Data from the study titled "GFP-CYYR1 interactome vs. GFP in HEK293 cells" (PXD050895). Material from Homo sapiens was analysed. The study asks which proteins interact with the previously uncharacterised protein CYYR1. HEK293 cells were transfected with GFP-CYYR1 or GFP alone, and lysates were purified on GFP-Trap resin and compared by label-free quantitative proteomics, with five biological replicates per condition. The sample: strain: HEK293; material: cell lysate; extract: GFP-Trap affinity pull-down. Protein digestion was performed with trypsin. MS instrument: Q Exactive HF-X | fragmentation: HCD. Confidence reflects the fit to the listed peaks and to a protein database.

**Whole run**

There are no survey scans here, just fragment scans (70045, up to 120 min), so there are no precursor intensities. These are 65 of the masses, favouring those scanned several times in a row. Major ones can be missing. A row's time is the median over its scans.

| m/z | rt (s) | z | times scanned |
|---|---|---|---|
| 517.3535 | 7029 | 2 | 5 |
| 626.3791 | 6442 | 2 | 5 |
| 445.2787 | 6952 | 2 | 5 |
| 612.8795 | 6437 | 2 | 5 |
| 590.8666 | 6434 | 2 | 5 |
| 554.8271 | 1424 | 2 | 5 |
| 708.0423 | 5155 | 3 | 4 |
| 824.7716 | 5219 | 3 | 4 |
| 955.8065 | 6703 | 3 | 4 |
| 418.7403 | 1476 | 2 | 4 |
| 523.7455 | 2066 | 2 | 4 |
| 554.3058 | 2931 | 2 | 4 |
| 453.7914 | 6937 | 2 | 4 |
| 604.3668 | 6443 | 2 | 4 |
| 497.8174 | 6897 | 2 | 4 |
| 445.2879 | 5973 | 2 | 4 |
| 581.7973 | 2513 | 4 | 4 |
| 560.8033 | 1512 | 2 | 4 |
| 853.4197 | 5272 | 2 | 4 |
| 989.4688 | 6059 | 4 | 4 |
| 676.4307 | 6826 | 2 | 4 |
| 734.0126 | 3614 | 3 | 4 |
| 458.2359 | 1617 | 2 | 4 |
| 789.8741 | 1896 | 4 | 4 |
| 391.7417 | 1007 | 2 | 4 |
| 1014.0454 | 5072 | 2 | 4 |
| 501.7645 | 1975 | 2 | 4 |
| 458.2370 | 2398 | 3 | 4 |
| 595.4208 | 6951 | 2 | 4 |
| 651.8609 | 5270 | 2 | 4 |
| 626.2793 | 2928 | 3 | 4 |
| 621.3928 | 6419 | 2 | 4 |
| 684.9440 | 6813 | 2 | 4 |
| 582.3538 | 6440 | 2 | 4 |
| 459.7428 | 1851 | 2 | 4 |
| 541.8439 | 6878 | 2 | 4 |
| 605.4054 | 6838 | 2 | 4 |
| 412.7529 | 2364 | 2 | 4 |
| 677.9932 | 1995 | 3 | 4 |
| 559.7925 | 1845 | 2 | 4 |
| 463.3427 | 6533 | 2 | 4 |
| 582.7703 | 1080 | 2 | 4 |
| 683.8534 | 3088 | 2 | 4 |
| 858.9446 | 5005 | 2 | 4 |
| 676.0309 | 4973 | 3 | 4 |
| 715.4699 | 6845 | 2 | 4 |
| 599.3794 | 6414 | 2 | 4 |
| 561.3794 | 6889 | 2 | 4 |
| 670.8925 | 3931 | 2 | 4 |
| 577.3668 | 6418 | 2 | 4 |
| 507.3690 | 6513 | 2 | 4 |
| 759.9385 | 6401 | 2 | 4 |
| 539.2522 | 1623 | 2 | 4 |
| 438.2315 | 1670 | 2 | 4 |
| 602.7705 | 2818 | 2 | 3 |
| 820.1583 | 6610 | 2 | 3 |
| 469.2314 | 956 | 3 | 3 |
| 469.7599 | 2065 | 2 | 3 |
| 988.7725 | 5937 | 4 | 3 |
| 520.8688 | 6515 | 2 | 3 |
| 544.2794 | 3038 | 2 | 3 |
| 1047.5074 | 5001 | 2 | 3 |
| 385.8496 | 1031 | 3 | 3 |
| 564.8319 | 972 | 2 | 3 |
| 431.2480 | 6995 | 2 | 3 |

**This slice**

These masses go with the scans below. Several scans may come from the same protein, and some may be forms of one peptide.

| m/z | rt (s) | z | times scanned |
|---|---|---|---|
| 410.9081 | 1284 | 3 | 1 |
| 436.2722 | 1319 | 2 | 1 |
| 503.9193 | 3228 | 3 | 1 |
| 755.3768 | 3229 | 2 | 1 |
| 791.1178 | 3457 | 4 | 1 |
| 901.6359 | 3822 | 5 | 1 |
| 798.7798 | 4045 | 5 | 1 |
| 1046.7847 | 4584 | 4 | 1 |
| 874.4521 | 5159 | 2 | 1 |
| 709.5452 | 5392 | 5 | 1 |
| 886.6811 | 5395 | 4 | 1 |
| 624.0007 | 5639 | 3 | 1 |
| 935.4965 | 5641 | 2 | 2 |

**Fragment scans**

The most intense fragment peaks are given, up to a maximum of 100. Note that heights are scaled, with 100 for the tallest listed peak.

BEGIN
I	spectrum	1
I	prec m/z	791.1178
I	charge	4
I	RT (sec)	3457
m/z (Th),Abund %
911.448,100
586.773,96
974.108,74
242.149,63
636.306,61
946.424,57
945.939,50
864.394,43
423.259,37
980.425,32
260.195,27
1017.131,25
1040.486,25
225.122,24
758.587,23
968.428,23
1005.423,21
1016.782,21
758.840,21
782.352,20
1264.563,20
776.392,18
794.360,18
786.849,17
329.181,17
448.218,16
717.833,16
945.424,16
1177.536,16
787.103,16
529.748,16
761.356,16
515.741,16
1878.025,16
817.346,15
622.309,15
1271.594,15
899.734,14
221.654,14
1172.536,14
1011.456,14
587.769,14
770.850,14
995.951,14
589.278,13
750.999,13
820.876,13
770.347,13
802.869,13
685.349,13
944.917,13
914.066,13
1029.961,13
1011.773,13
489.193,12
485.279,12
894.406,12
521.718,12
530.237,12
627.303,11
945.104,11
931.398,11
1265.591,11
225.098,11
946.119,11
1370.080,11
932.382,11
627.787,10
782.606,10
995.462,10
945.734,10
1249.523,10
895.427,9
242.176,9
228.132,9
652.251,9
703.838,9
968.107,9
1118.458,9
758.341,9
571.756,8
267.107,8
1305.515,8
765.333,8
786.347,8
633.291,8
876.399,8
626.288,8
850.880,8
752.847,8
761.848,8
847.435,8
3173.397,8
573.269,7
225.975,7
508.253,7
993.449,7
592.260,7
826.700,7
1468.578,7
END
Putative peptide: IQSHSRGEYNVYSTFQSHEPEFDYLK
Reliability: near certain
Alternative assignments: n/a
From: Serine/threonine-protein phosphatase 2A 55 kDa regulatory subunit B alpha isoform (PPP2R2A, P63151)
Peak assignments:
y7	911.45
b10++	586.77
y24+++	974.11
b2	242.15
b11++	636.31
y15++	945.94
y14++	864.39
y3	423.26
y2	260.20
y8	1040.49
b2-NH3	225.12
y25+++	1016.78
y10	1264.56
precursor-NH3++++	786.85
b3	329.18
b8++	448.22
b12++	717.83
y9	1177.54
precursor-NH3++++ 13C	787.10
b9++	529.75
b13++	761.36
b11	1271.59
b10	1172.54
y12++ 13C	770.85
y9++	589.28
b19+++	751.00
y13++	820.88
y12++	770.35
b14-H2O++	802.87
y5	685.35
int. PEFD	489.19
y7-NH3	894.41
b11-H2O++	627.30
y23+++	945.10
int. SH	225.10
b23++	1370.08
b11-NH3++	627.79
y16++	995.46
b8	895.43
b24+++	968.11
int. HE	267.11
b16+++	633.29
b15-H2O++	876.40
b13-NH3++	752.85
y12-NH3++	761.85

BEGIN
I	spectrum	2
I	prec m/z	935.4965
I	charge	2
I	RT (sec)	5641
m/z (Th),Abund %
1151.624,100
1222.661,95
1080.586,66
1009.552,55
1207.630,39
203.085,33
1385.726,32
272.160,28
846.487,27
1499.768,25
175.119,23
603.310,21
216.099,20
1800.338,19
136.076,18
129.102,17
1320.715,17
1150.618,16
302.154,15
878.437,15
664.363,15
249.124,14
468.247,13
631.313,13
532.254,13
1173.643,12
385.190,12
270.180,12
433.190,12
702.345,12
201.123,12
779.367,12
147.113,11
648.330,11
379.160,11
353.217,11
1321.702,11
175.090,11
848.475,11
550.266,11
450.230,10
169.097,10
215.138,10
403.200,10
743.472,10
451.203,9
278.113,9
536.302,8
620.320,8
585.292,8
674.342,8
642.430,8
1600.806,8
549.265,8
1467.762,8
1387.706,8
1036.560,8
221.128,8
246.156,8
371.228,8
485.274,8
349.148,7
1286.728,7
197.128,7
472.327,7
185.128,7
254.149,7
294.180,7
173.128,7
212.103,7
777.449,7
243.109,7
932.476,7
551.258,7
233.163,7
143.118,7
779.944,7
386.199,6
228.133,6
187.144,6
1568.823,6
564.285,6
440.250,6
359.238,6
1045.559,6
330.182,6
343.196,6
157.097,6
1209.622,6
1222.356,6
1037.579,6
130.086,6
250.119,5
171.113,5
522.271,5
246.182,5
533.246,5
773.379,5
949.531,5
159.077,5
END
Putative peptide: VGLTNYAAAYCTGLLLAR
Reliability: near certain
Alternative assignments: n/a
From: Large ribosomal subunit protein uL18 (RPL5, P46777)
Peak assignments:
y11	1151.62
y12	1222.66
y10	1080.59
y9	1009.55
y13	1385.73
int. GLT	272.16
y8	846.49
y14	1499.77
y1	175.12
int. TN	216.10
immonium Y	136.08
a2	129.10
b5-NH3	468.25
b6-NH3	631.31
b3	270.18
b7-NH3	702.35
b6	648.33
int. TNY	379.16
b4-H2O	353.22
int. LT	215.14
y7	743.47
int. NY	278.11
y6	642.43
y15	1600.81
y2	246.16
b4	371.23
b5	485.27
int. NYA	349.15
int. LT-H2O	197.13
y4	472.33
int. LA	185.13
int. GLT-H2O	254.15
int. GL-CO	143.12
int. LT-CO	187.14
y3	359.24
b2	157.10
int. NY-CO	250.12
int. GL	171.11
b8-NH3	773.38
int. TG	159.08

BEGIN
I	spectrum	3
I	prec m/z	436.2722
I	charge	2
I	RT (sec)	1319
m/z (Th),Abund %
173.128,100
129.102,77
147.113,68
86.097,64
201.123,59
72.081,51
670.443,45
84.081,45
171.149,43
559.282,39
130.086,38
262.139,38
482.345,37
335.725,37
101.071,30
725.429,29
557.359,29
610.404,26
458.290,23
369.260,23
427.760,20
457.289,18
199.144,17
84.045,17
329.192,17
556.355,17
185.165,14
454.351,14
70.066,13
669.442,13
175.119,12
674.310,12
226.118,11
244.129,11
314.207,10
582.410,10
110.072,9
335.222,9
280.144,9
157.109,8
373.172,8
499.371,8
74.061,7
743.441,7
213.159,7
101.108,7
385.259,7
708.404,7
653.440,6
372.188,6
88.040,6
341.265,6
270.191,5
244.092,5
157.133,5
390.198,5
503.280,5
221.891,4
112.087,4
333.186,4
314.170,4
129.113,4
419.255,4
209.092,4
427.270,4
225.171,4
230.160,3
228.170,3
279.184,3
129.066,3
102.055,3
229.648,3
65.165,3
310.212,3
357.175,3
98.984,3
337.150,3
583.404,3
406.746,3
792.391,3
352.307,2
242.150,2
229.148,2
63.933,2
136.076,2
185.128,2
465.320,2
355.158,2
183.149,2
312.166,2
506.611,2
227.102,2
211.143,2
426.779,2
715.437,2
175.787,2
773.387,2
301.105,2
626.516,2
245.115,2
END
Putative peptide: RLVIQDK
Reliability: near certain
Alternative assignments: n/a
From: Large ribosomal subunit protein uL18 (RPL5, P46777)
Peak assignments:
y1-H2O	129.10
y1	147.11
immonium L/I	86.10
immonium V	72.08
immonium K-NH3	84.08
y1-NH3	130.09
y2	262.14
b4	482.35
immonium Q	101.07
b6	725.43
b5	610.40
b3	369.26
precursor-NH3++	427.76
immonium Q-NH3	84.05
a4	454.35
y2-H2O	244.13
a5	582.41
y3-NH3	373.17
immonium K	101.11
b6-NH3	708.40
y3-H2O	372.19
immonium D	88.04
a3	341.27
b2	270.19
y3	390.20
y4	503.28
immonium R-NH3	112.09
a1	129.11
precursor-H2O++	427.27
int. IQD	357.18
b4-NH3	465.32
y6	715.44
y2-NH3	245.12
Likely interfering peptide: TVIVKGPR (2+), giving y1 175.12, b2 201.12, b3 314.21, y3 329.19, y4 457.29, y5 556.36, y6 669.44

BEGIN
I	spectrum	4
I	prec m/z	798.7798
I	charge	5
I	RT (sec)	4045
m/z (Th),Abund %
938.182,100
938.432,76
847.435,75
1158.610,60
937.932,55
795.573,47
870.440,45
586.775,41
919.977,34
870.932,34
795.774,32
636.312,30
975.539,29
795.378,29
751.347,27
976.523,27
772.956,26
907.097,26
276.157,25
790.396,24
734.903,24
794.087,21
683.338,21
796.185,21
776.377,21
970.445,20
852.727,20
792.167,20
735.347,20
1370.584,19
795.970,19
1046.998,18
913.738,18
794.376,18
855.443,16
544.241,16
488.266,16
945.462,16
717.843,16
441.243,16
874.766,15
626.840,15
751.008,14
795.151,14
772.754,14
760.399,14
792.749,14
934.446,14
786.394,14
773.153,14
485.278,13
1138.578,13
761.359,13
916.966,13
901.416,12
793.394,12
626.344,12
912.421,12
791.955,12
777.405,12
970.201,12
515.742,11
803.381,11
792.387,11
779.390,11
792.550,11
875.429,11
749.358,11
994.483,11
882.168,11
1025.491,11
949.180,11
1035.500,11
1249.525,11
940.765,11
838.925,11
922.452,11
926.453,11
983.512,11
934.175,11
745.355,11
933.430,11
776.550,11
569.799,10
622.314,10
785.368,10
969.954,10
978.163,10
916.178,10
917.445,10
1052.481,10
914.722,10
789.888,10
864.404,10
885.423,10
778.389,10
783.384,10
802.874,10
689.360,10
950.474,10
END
Against scan 1, this peptide measures about 828.42 Da heavier. Shared peaks include that scan's b10++, b11++, b12++, b13++ and b19+++.
Putative peptide: IQSHSRGEYNVYSTFQSHEPEFDYLKSLEIEEK
Reliability: very likely
Alternative assignments: n/a
From: Serine/threonine-protein phosphatase 2A 55 kDa regulatory subunit B alpha isoform (PPP2R2A, P63151)
Peak assignments:
y7	847.44
precursor-NH3^5 13C	795.57
y14++	870.44
b10++	586.78
precursor-NH3^5 13C2	795.77
b11++	636.31
y8	975.54
precursor-NH3^5	795.38
b19+++ 13C	751.35
y22+++	907.10
y2	276.16
y21+++	852.73
precursor-NH3^5 13C3	795.97
y17++	1047.00
b23+++	913.74
y8++	488.27
b12++	717.84
y10++ 13C	626.84
b19+++	751.01
y6	760.40
b13++	761.36
y10++	626.34
b14-NH3++	803.38
b7-NH3	749.36
y16-H2O++	994.48
y15-NH3++	926.45
b18-H2O++	1052.48
b15++	885.42
b14-H2O++	802.87

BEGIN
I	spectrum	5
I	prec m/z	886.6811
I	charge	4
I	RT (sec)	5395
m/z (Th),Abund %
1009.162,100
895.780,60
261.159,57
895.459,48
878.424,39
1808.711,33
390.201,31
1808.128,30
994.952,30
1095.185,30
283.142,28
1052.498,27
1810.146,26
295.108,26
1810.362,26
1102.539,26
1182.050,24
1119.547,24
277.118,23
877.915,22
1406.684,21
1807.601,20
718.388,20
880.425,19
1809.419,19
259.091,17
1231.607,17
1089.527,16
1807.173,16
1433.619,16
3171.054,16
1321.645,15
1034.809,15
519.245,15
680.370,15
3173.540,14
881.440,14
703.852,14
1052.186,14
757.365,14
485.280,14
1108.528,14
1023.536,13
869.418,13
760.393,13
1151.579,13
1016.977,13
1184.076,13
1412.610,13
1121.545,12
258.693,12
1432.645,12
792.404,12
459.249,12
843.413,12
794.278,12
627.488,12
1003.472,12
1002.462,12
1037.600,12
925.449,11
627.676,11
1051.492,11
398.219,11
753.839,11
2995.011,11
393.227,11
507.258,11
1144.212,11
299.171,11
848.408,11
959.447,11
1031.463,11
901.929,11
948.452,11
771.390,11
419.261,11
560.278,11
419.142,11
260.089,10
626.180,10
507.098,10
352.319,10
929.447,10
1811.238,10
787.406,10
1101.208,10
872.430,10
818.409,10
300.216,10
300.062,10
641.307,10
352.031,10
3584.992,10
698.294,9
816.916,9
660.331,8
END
Putative peptide: LFEEPEDPSNRSFFSEIISSISDVKFSHSGR
Reliability: very likely
Alternative assignments: n/a
From: Serine/threonine-protein phosphatase 2A 55 kDa regulatory subunit B alpha isoform (PPP2R2A, P63151)
Peak assignments:
y27+++	1009.16
b2	261.16
y24+++	895.46
b3	390.20
y29+++	1095.19
y10-NH3	1102.54
y10	1119.55
y13	1406.68
b4	519.25
y13++	703.85
y28+++	1052.19
y14++	760.39
y8++	459.25
y14+++	507.26
y30+++	1144.21
y10++	560.28
y12++	660.33

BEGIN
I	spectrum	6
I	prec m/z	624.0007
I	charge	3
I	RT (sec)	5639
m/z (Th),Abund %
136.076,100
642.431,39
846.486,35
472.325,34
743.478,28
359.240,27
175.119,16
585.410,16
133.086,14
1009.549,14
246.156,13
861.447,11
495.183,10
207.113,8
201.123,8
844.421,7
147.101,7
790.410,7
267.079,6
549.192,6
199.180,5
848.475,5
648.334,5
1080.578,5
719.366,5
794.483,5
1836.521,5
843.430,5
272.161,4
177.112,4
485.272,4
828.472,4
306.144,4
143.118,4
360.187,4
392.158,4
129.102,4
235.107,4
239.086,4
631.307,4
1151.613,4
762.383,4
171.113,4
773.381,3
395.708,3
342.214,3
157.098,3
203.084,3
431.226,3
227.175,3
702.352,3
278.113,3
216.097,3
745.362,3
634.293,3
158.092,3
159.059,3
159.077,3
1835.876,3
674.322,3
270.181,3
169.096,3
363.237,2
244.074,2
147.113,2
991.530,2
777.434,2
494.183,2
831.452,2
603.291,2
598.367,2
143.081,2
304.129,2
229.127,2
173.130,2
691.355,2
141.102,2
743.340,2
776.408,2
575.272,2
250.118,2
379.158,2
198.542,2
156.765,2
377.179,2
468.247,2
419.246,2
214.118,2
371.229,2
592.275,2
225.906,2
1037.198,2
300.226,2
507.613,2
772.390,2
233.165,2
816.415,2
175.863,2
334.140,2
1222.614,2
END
Same neutral mass as scan 2, at another charge and at about the same time. Shared peaks include that scan's y2, y3, y4, y6, y7, y8, y9 and y10.
Putative peptide: VGLTNYAAAYCTGLLLAR
Reliability: near certain
Alternative assignments: n/a
From: Large ribosomal subunit protein uL18 (RPL5, P46777)
Peak assignments:
immonium Y	136.08
y6	642.43
y8	846.49
y4	472.33
y7	743.48
y3	359.24
y1	175.12
y5	585.41
y9	1009.55
y2	246.16
b9	861.45
int. YA-CO	207.11
b9-NH3	844.42
b8	790.41
int. YC	267.08
int. LL-CO	199.18
b6	648.33
y10	1080.58
b7	719.37
b9-H2O	843.43
int. GLT	272.16
b5	485.27
y8-H2O	828.47
int. YAA	306.14
int. GL-CO	143.12
a2	129.10
int. YA	235.11
int. YC-CO	239.09
b6-NH3	631.31
int. GL	171.11
b8-NH3	773.38
y3-NH3	342.21
b2	157.10
int. LL	227.18
b7-NH3	702.35
int. NY	278.11
int. TN	216.10
y1-NH3	158.09
int. TG	159.08
b3	270.18
y7-H2O++	363.24
y9-H2O	991.53
int. AA	143.08
y2-NH3	229.13
int. NY-CO	250.12
int. TNY	379.16
int. YAAA	377.18
b5-NH3	468.25
int. AAA	214.12
b4	371.23

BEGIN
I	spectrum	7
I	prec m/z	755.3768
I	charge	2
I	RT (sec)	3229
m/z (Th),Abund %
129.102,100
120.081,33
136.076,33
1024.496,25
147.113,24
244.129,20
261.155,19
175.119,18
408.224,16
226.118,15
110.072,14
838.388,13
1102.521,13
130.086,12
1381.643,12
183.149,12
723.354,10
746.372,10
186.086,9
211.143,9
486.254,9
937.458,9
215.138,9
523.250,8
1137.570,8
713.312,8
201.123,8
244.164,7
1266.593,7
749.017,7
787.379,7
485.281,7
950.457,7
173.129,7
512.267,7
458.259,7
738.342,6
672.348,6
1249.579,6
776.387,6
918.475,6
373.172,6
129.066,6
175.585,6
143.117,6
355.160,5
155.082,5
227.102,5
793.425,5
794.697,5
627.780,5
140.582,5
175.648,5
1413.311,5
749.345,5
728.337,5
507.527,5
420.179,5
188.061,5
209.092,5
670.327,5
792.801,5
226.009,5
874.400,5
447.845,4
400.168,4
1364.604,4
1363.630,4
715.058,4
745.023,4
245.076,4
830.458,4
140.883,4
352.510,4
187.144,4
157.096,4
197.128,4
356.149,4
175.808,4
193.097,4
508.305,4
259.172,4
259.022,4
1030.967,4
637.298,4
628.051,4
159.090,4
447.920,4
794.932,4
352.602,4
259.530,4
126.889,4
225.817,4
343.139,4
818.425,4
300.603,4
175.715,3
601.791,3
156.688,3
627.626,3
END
Putative peptide: KDEISVDSLDFNK
Reliability: near certain
Alternative assignments: n/a
From: Serine/threonine-protein phosphatase 2A 55 kDa regulatory subunit B alpha isoform (PPP2R2A, P63151) (or a close relative)
Peak assignments:
y1-H2O	129.10
immonium F	120.08
y9	1024.50
y1	147.11
b2	244.13
y2	261.16
y3	408.22
b2-H2O	226.12
y7	838.39
b10	1102.52
y1-NH3	130.09
y12	1381.64
y6	723.35
precursor-H2O++	746.37
b4	486.25
y8	937.46
y4	523.25
y10	1137.57
b7	787.38
a4	458.26
b6	672.35
b11	1249.58
b3	373.17
b3-H2O	355.16
b2-NH3	227.10
b8	874.40
y12-NH3	1364.60
b12	1363.63
b3-NH3	356.15

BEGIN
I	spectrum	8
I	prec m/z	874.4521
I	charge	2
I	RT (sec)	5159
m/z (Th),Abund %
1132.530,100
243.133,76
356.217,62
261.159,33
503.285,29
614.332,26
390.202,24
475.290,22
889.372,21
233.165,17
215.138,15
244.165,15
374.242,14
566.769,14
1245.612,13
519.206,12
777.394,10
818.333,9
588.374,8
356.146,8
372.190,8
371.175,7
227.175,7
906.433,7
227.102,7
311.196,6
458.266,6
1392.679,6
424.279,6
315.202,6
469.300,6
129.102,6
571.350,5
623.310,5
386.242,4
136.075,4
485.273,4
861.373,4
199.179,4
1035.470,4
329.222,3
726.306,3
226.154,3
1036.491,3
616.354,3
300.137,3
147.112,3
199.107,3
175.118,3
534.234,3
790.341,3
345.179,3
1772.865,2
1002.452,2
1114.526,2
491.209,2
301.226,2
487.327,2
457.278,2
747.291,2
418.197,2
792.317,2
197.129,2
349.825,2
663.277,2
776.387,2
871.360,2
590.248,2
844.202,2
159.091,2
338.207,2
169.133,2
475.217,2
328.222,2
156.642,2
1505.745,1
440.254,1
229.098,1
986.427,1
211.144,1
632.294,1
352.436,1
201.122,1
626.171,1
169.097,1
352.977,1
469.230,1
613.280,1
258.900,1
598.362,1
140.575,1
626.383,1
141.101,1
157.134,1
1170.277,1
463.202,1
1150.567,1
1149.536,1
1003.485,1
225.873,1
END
Putative peptide: LELFLPEEYPMAAPK
Reliability: near certain
Alternative assignments: n/a
From: Ubiquitin-conjugating enzyme E2 N (UBE2N, P61088)
Peak assignments:
y10	1132.53
b2	243.13
b3	356.22
int. LF	261.16
b4	503.29
y6	614.33
int. ELF	390.20
a4	475.29
int. LF-CO	233.17
a2	215.14
y2	244.17
int. LFL	374.24
y10++	566.77
y11	1245.61
int. PEEY	519.21
y7	777.39
int. PEE	356.15
int. ELF-H2O	372.19
int. PMAA	371.18
y8	906.43
int. PE	227.10
y12	1392.68
y3	315.20
y1-H2O	129.10
y11++	623.31
y4	386.24
immonium Y	136.08
b4-H2O	485.27
y9	1035.47
y2-H2O	226.15
int. PMA	300.14
y1	147.11
int. PE-CO	199.11
y10-H2O	1114.53
b3-H2O	338.21
a3	328.22
int. PM	229.10
int. LP	211.14
int. AP	169.10
int. LPEE	469.23
b5-H2O	598.36
int. AP-CO	141.10
int. YPMA	463.20

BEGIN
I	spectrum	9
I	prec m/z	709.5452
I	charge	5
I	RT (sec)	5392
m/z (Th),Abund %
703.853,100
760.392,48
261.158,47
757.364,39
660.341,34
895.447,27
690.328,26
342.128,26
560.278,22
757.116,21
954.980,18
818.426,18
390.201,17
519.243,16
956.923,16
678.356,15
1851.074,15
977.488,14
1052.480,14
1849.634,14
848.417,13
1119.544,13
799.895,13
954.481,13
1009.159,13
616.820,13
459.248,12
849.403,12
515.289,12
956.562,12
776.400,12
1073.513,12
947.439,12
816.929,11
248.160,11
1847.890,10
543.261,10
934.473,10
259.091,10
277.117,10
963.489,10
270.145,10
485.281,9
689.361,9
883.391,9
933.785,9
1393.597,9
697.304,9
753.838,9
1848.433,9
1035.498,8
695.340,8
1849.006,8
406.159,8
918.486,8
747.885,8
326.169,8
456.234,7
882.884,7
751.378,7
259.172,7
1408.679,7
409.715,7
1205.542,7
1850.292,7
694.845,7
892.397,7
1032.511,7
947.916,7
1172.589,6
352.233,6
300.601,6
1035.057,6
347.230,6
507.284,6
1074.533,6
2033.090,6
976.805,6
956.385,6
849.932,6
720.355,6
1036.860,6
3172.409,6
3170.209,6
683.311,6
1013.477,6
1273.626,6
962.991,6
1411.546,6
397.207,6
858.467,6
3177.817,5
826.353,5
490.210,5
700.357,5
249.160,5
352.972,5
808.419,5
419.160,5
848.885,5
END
Same neutral mass as scan 5, at another charge and at about the same time. Shared peaks include that scan's y8++, y10, y10++, y12++, y13++, y14++, y24+++ and y27+++.
Putative peptide: LFEEPEDPSNRSFFSEIISSISDVKFSHSGR
Reliability: near certain
Alternative assignments: n/a
From: Serine/threonine-protein phosphatase 2A 55 kDa regulatory subunit B alpha isoform (PPP2R2A, P63151)
Peak assignments:
y13++	703.85
y14++	760.39
b2	261.16
y12++	660.34
y24+++	895.45
y6	690.33
int. PED	342.13
y10++	560.28
y7	818.43
b3	390.20
b4	519.24
y10	1119.54
y27+++	1009.16
y11++	616.82
y8++	459.25
y15++	816.93
y5	543.26
int. EE	259.09
int. FE	277.12
b15-NH3++	883.39
y25+++	933.79
y13-NH3++	695.34
int. FEE	406.16
y4	456.23
b15-H2O++	882.88
y14-H2O++	751.38
y7++	409.72
y13-H2O++	694.85
y9	1032.51
b16-NH3++	947.92
y26+++	976.81
y15-NH3++	808.42

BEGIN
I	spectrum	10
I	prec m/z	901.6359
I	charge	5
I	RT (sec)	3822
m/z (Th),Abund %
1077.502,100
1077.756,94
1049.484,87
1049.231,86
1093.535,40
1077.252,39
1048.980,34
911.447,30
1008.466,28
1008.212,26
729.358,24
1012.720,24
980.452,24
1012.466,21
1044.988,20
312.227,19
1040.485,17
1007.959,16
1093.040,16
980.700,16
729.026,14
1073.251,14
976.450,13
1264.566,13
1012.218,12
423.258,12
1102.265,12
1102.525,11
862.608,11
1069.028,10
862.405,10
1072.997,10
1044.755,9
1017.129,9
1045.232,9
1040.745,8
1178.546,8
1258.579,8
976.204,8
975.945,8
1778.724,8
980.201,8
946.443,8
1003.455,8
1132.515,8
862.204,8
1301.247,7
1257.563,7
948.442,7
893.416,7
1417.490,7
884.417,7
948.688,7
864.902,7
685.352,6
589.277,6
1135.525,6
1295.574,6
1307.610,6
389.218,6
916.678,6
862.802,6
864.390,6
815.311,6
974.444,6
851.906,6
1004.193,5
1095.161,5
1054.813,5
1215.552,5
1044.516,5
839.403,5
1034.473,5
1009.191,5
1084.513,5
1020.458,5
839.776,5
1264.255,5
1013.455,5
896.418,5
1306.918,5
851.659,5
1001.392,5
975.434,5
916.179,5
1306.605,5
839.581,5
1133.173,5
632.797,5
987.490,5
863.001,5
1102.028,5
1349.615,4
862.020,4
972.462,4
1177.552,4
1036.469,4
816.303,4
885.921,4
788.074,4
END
Compared with scan 1, the neutral mass is about 1342.70 Da heavier. Shared peaks include scan 1's y3, y5, y7, y8, y9, y9++, y10 and y14++.
Putative peptide: VVIFQQEQENKIQSHSRGEYNVYSTFQSHEPEFDYLK
Reliability: very likely
Alternative assignments: n/a
From: Serine/threonine-protein phosphatase 2A 55 kDa regulatory subunit B alpha isoform (PPP2R2A, P63151)
Peak assignments:
y7	911.45
b3	312.23
y8	1040.49
y10	1264.57
y3	423.26
y5	685.35
y9++	589.28
y14++	864.39
b9-NH3	1084.51
y32+++	1306.61
y10++	632.80
y9	1177.55

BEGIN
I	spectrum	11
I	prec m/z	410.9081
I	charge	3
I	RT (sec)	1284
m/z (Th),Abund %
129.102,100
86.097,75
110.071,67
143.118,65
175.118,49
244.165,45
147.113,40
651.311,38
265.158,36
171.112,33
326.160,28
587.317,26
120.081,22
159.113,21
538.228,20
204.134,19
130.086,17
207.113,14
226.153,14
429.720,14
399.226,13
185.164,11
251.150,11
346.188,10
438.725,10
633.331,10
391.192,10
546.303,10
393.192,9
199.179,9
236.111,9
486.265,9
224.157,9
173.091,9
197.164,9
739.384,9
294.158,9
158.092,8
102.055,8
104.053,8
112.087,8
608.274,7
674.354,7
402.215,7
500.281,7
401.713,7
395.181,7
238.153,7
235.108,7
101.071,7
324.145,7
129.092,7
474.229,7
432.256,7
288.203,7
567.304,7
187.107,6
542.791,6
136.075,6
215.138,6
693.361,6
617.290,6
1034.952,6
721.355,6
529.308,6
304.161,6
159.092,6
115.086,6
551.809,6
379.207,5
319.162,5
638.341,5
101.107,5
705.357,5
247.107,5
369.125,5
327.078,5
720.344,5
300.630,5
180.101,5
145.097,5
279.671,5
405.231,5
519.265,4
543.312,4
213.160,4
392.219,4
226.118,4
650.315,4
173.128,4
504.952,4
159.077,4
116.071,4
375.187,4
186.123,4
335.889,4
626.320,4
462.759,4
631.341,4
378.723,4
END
Putative peptide: KILHTAWHPK
Reliability: near certain
Alternative assignments: n/a
From: Serine/threonine-protein phosphatase 2A 55 kDa regulatory subunit B alpha isoform (PPP2R2A, P63151)
Peak assignments:
y1-H2O	129.10
immonium L/I	86.10
immonium H	110.07
y2	244.17
y1	147.11
y1-NH3	130.09
y2-H2O	226.15
y7-H2O++	429.72
y7++	438.73
y8-H2O++	486.27
y6	739.38
int. AWH	395.18
b4-NH3++	238.15
y4	567.30
immonium W	159.09
y9++	551.81
y5	638.34
a1	101.11
precursor-NH3+++	405.23

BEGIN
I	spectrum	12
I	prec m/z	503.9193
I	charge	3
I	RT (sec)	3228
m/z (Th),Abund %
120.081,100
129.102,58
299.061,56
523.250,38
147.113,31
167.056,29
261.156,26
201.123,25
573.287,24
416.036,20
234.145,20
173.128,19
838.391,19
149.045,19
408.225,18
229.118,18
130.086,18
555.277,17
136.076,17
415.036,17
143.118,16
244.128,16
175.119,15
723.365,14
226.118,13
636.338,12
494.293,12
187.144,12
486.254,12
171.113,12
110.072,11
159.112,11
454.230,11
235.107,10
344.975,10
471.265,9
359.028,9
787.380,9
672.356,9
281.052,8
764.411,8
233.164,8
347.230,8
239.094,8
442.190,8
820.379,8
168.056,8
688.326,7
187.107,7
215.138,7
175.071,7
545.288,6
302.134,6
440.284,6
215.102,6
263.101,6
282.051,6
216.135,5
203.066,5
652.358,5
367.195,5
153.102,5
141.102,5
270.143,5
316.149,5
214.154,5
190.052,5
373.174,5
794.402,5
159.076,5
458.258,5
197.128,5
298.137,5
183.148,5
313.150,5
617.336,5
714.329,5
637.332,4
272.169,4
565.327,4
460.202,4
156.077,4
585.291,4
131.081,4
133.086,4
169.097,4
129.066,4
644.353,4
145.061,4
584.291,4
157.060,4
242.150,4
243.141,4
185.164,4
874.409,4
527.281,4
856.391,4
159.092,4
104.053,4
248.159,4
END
Same neutral mass as scan 7, at another charge and at about the same time. The peaks in common include that scan's b7, b8, y1, y2, y3, y4, y6 and y7.
Putative peptide: KDEISVDSLDFNK
Reliability: near certain
Alternative assignments: n/a
From: Serine/threonine-protein phosphatase 2A 55 kDa regulatory subunit B alpha isoform (PPP2R2A, P63151) (or a close relative)
Peak assignments:
immonium F	120.08
y1-H2O	129.10
y4	523.25
y1	147.11
y2	261.16
b5	573.29
y7	838.39
y3	408.23
y1-NH3	130.09
b5-H2O	555.28
b2	244.13
y6	723.37
b2-H2O	226.12
y5	636.34
b4	486.25
b7	787.38
b6	672.36
y7-H2O	820.38
a5	545.29
int. SVD	302.13
a2	216.14
int. DSL	316.15
b3	373.17
a4	458.26
int. DSL-H2O	298.14
y2++	131.08
b8	874.41

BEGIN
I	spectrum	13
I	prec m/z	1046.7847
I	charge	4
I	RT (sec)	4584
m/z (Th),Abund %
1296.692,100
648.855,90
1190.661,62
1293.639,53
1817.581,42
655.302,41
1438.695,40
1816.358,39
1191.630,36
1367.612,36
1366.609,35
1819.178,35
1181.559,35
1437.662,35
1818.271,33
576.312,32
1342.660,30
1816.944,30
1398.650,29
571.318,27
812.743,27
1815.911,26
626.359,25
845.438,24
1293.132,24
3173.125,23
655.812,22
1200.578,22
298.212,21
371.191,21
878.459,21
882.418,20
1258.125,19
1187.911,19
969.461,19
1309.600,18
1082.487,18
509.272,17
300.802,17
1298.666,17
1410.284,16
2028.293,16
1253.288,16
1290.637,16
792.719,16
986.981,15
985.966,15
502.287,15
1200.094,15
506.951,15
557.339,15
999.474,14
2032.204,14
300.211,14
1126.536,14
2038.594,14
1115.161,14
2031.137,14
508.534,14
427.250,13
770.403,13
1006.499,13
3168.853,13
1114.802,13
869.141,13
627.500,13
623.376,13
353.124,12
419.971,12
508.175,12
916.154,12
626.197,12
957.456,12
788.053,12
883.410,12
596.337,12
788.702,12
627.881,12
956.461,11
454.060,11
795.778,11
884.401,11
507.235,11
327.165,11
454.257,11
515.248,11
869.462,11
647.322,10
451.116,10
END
Putative peptide: LLAEPVPGIKAEPDESNARYFHVVIAGPQDSPFEGGTFK as its M+1 isotope
Reliability: very likely
Alternative assignments: n/a
From: Ubiquitin-conjugating enzyme E2 N (UBE2N, P61088)
Peak assignments:
y12++	655.30
y13 13C	1367.61
y13	1366.61
y14	1437.66
b23+++	845.44
b3	298.21
b24+++	878.46
y9	969.46
y12	1309.60
y5	509.27
b4	427.25
b6	623.38
b25+++	916.15

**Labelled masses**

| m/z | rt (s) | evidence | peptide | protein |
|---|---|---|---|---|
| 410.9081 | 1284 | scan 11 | KILHTAWHPK | PPP2R2A |
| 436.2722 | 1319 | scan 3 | RLVIQDK | RPL5 |
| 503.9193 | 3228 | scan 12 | KDEISVDSLDFNK | PPP2R2A (or a close relative) |
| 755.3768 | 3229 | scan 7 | KDEISVDSLDFNK | PPP2R2A (or a close relative) |
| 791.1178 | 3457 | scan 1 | IQSHSRGEYNVYSTFQSHEPEFDYLK | PPP2R2A |
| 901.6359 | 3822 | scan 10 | VVIFQQEQENKIQSHSRGEYNVYSTFQSHEPEFDYLK | PPP2R2A |
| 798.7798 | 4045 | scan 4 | IQSHSRGEYNVYSTFQSHEPEFDYLKSLEIEEK | PPP2R2A |
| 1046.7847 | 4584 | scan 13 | LLAEPVPGIKAEPDESNARYFHVVIAGPQDSPFEGGTFK as its M+1 isotope | UBE2N |
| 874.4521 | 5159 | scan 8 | LELFLPEEYPMAAPK | UBE2N |
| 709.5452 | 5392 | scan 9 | LFEEPEDPSNRSFFSEIISSISDVKFSHSGR | PPP2R2A |
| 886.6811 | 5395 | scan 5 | LFEEPEDPSNRSFFSEIISSISDVKFSHSGR | PPP2R2A |
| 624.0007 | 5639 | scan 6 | VGLTNYAAAYCTGLLLAR | RPL5 |
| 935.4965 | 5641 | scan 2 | VGLTNYAAAYCTGLLLAR | RPL5 |

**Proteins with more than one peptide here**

- Scans 1, 4, 5, 7, 9, 10, 11 and 12: 6 peptides of Serine/threonine-protein phosphatase 2A 55 kDa regulatory subunit B alpha isoform (PPP2R2A, P63151). These scans cover residues 52-95, 268-298 and 405-427 of its 447 residues. 1 of the peptides could also come from a close relative.
- Scans 2, 3 and 6: 2 peptides of Large ribosomal subunit protein uL18 (RPL5, P46777). These scans cover residues 35-41 and 90-107 of its 297 residues.
- Scans 8 and 13: 2 peptides of Ubiquitin-conjugating enzyme E2 N (UBE2N, P61088). These scans cover residues 15-68 of its 152 residues.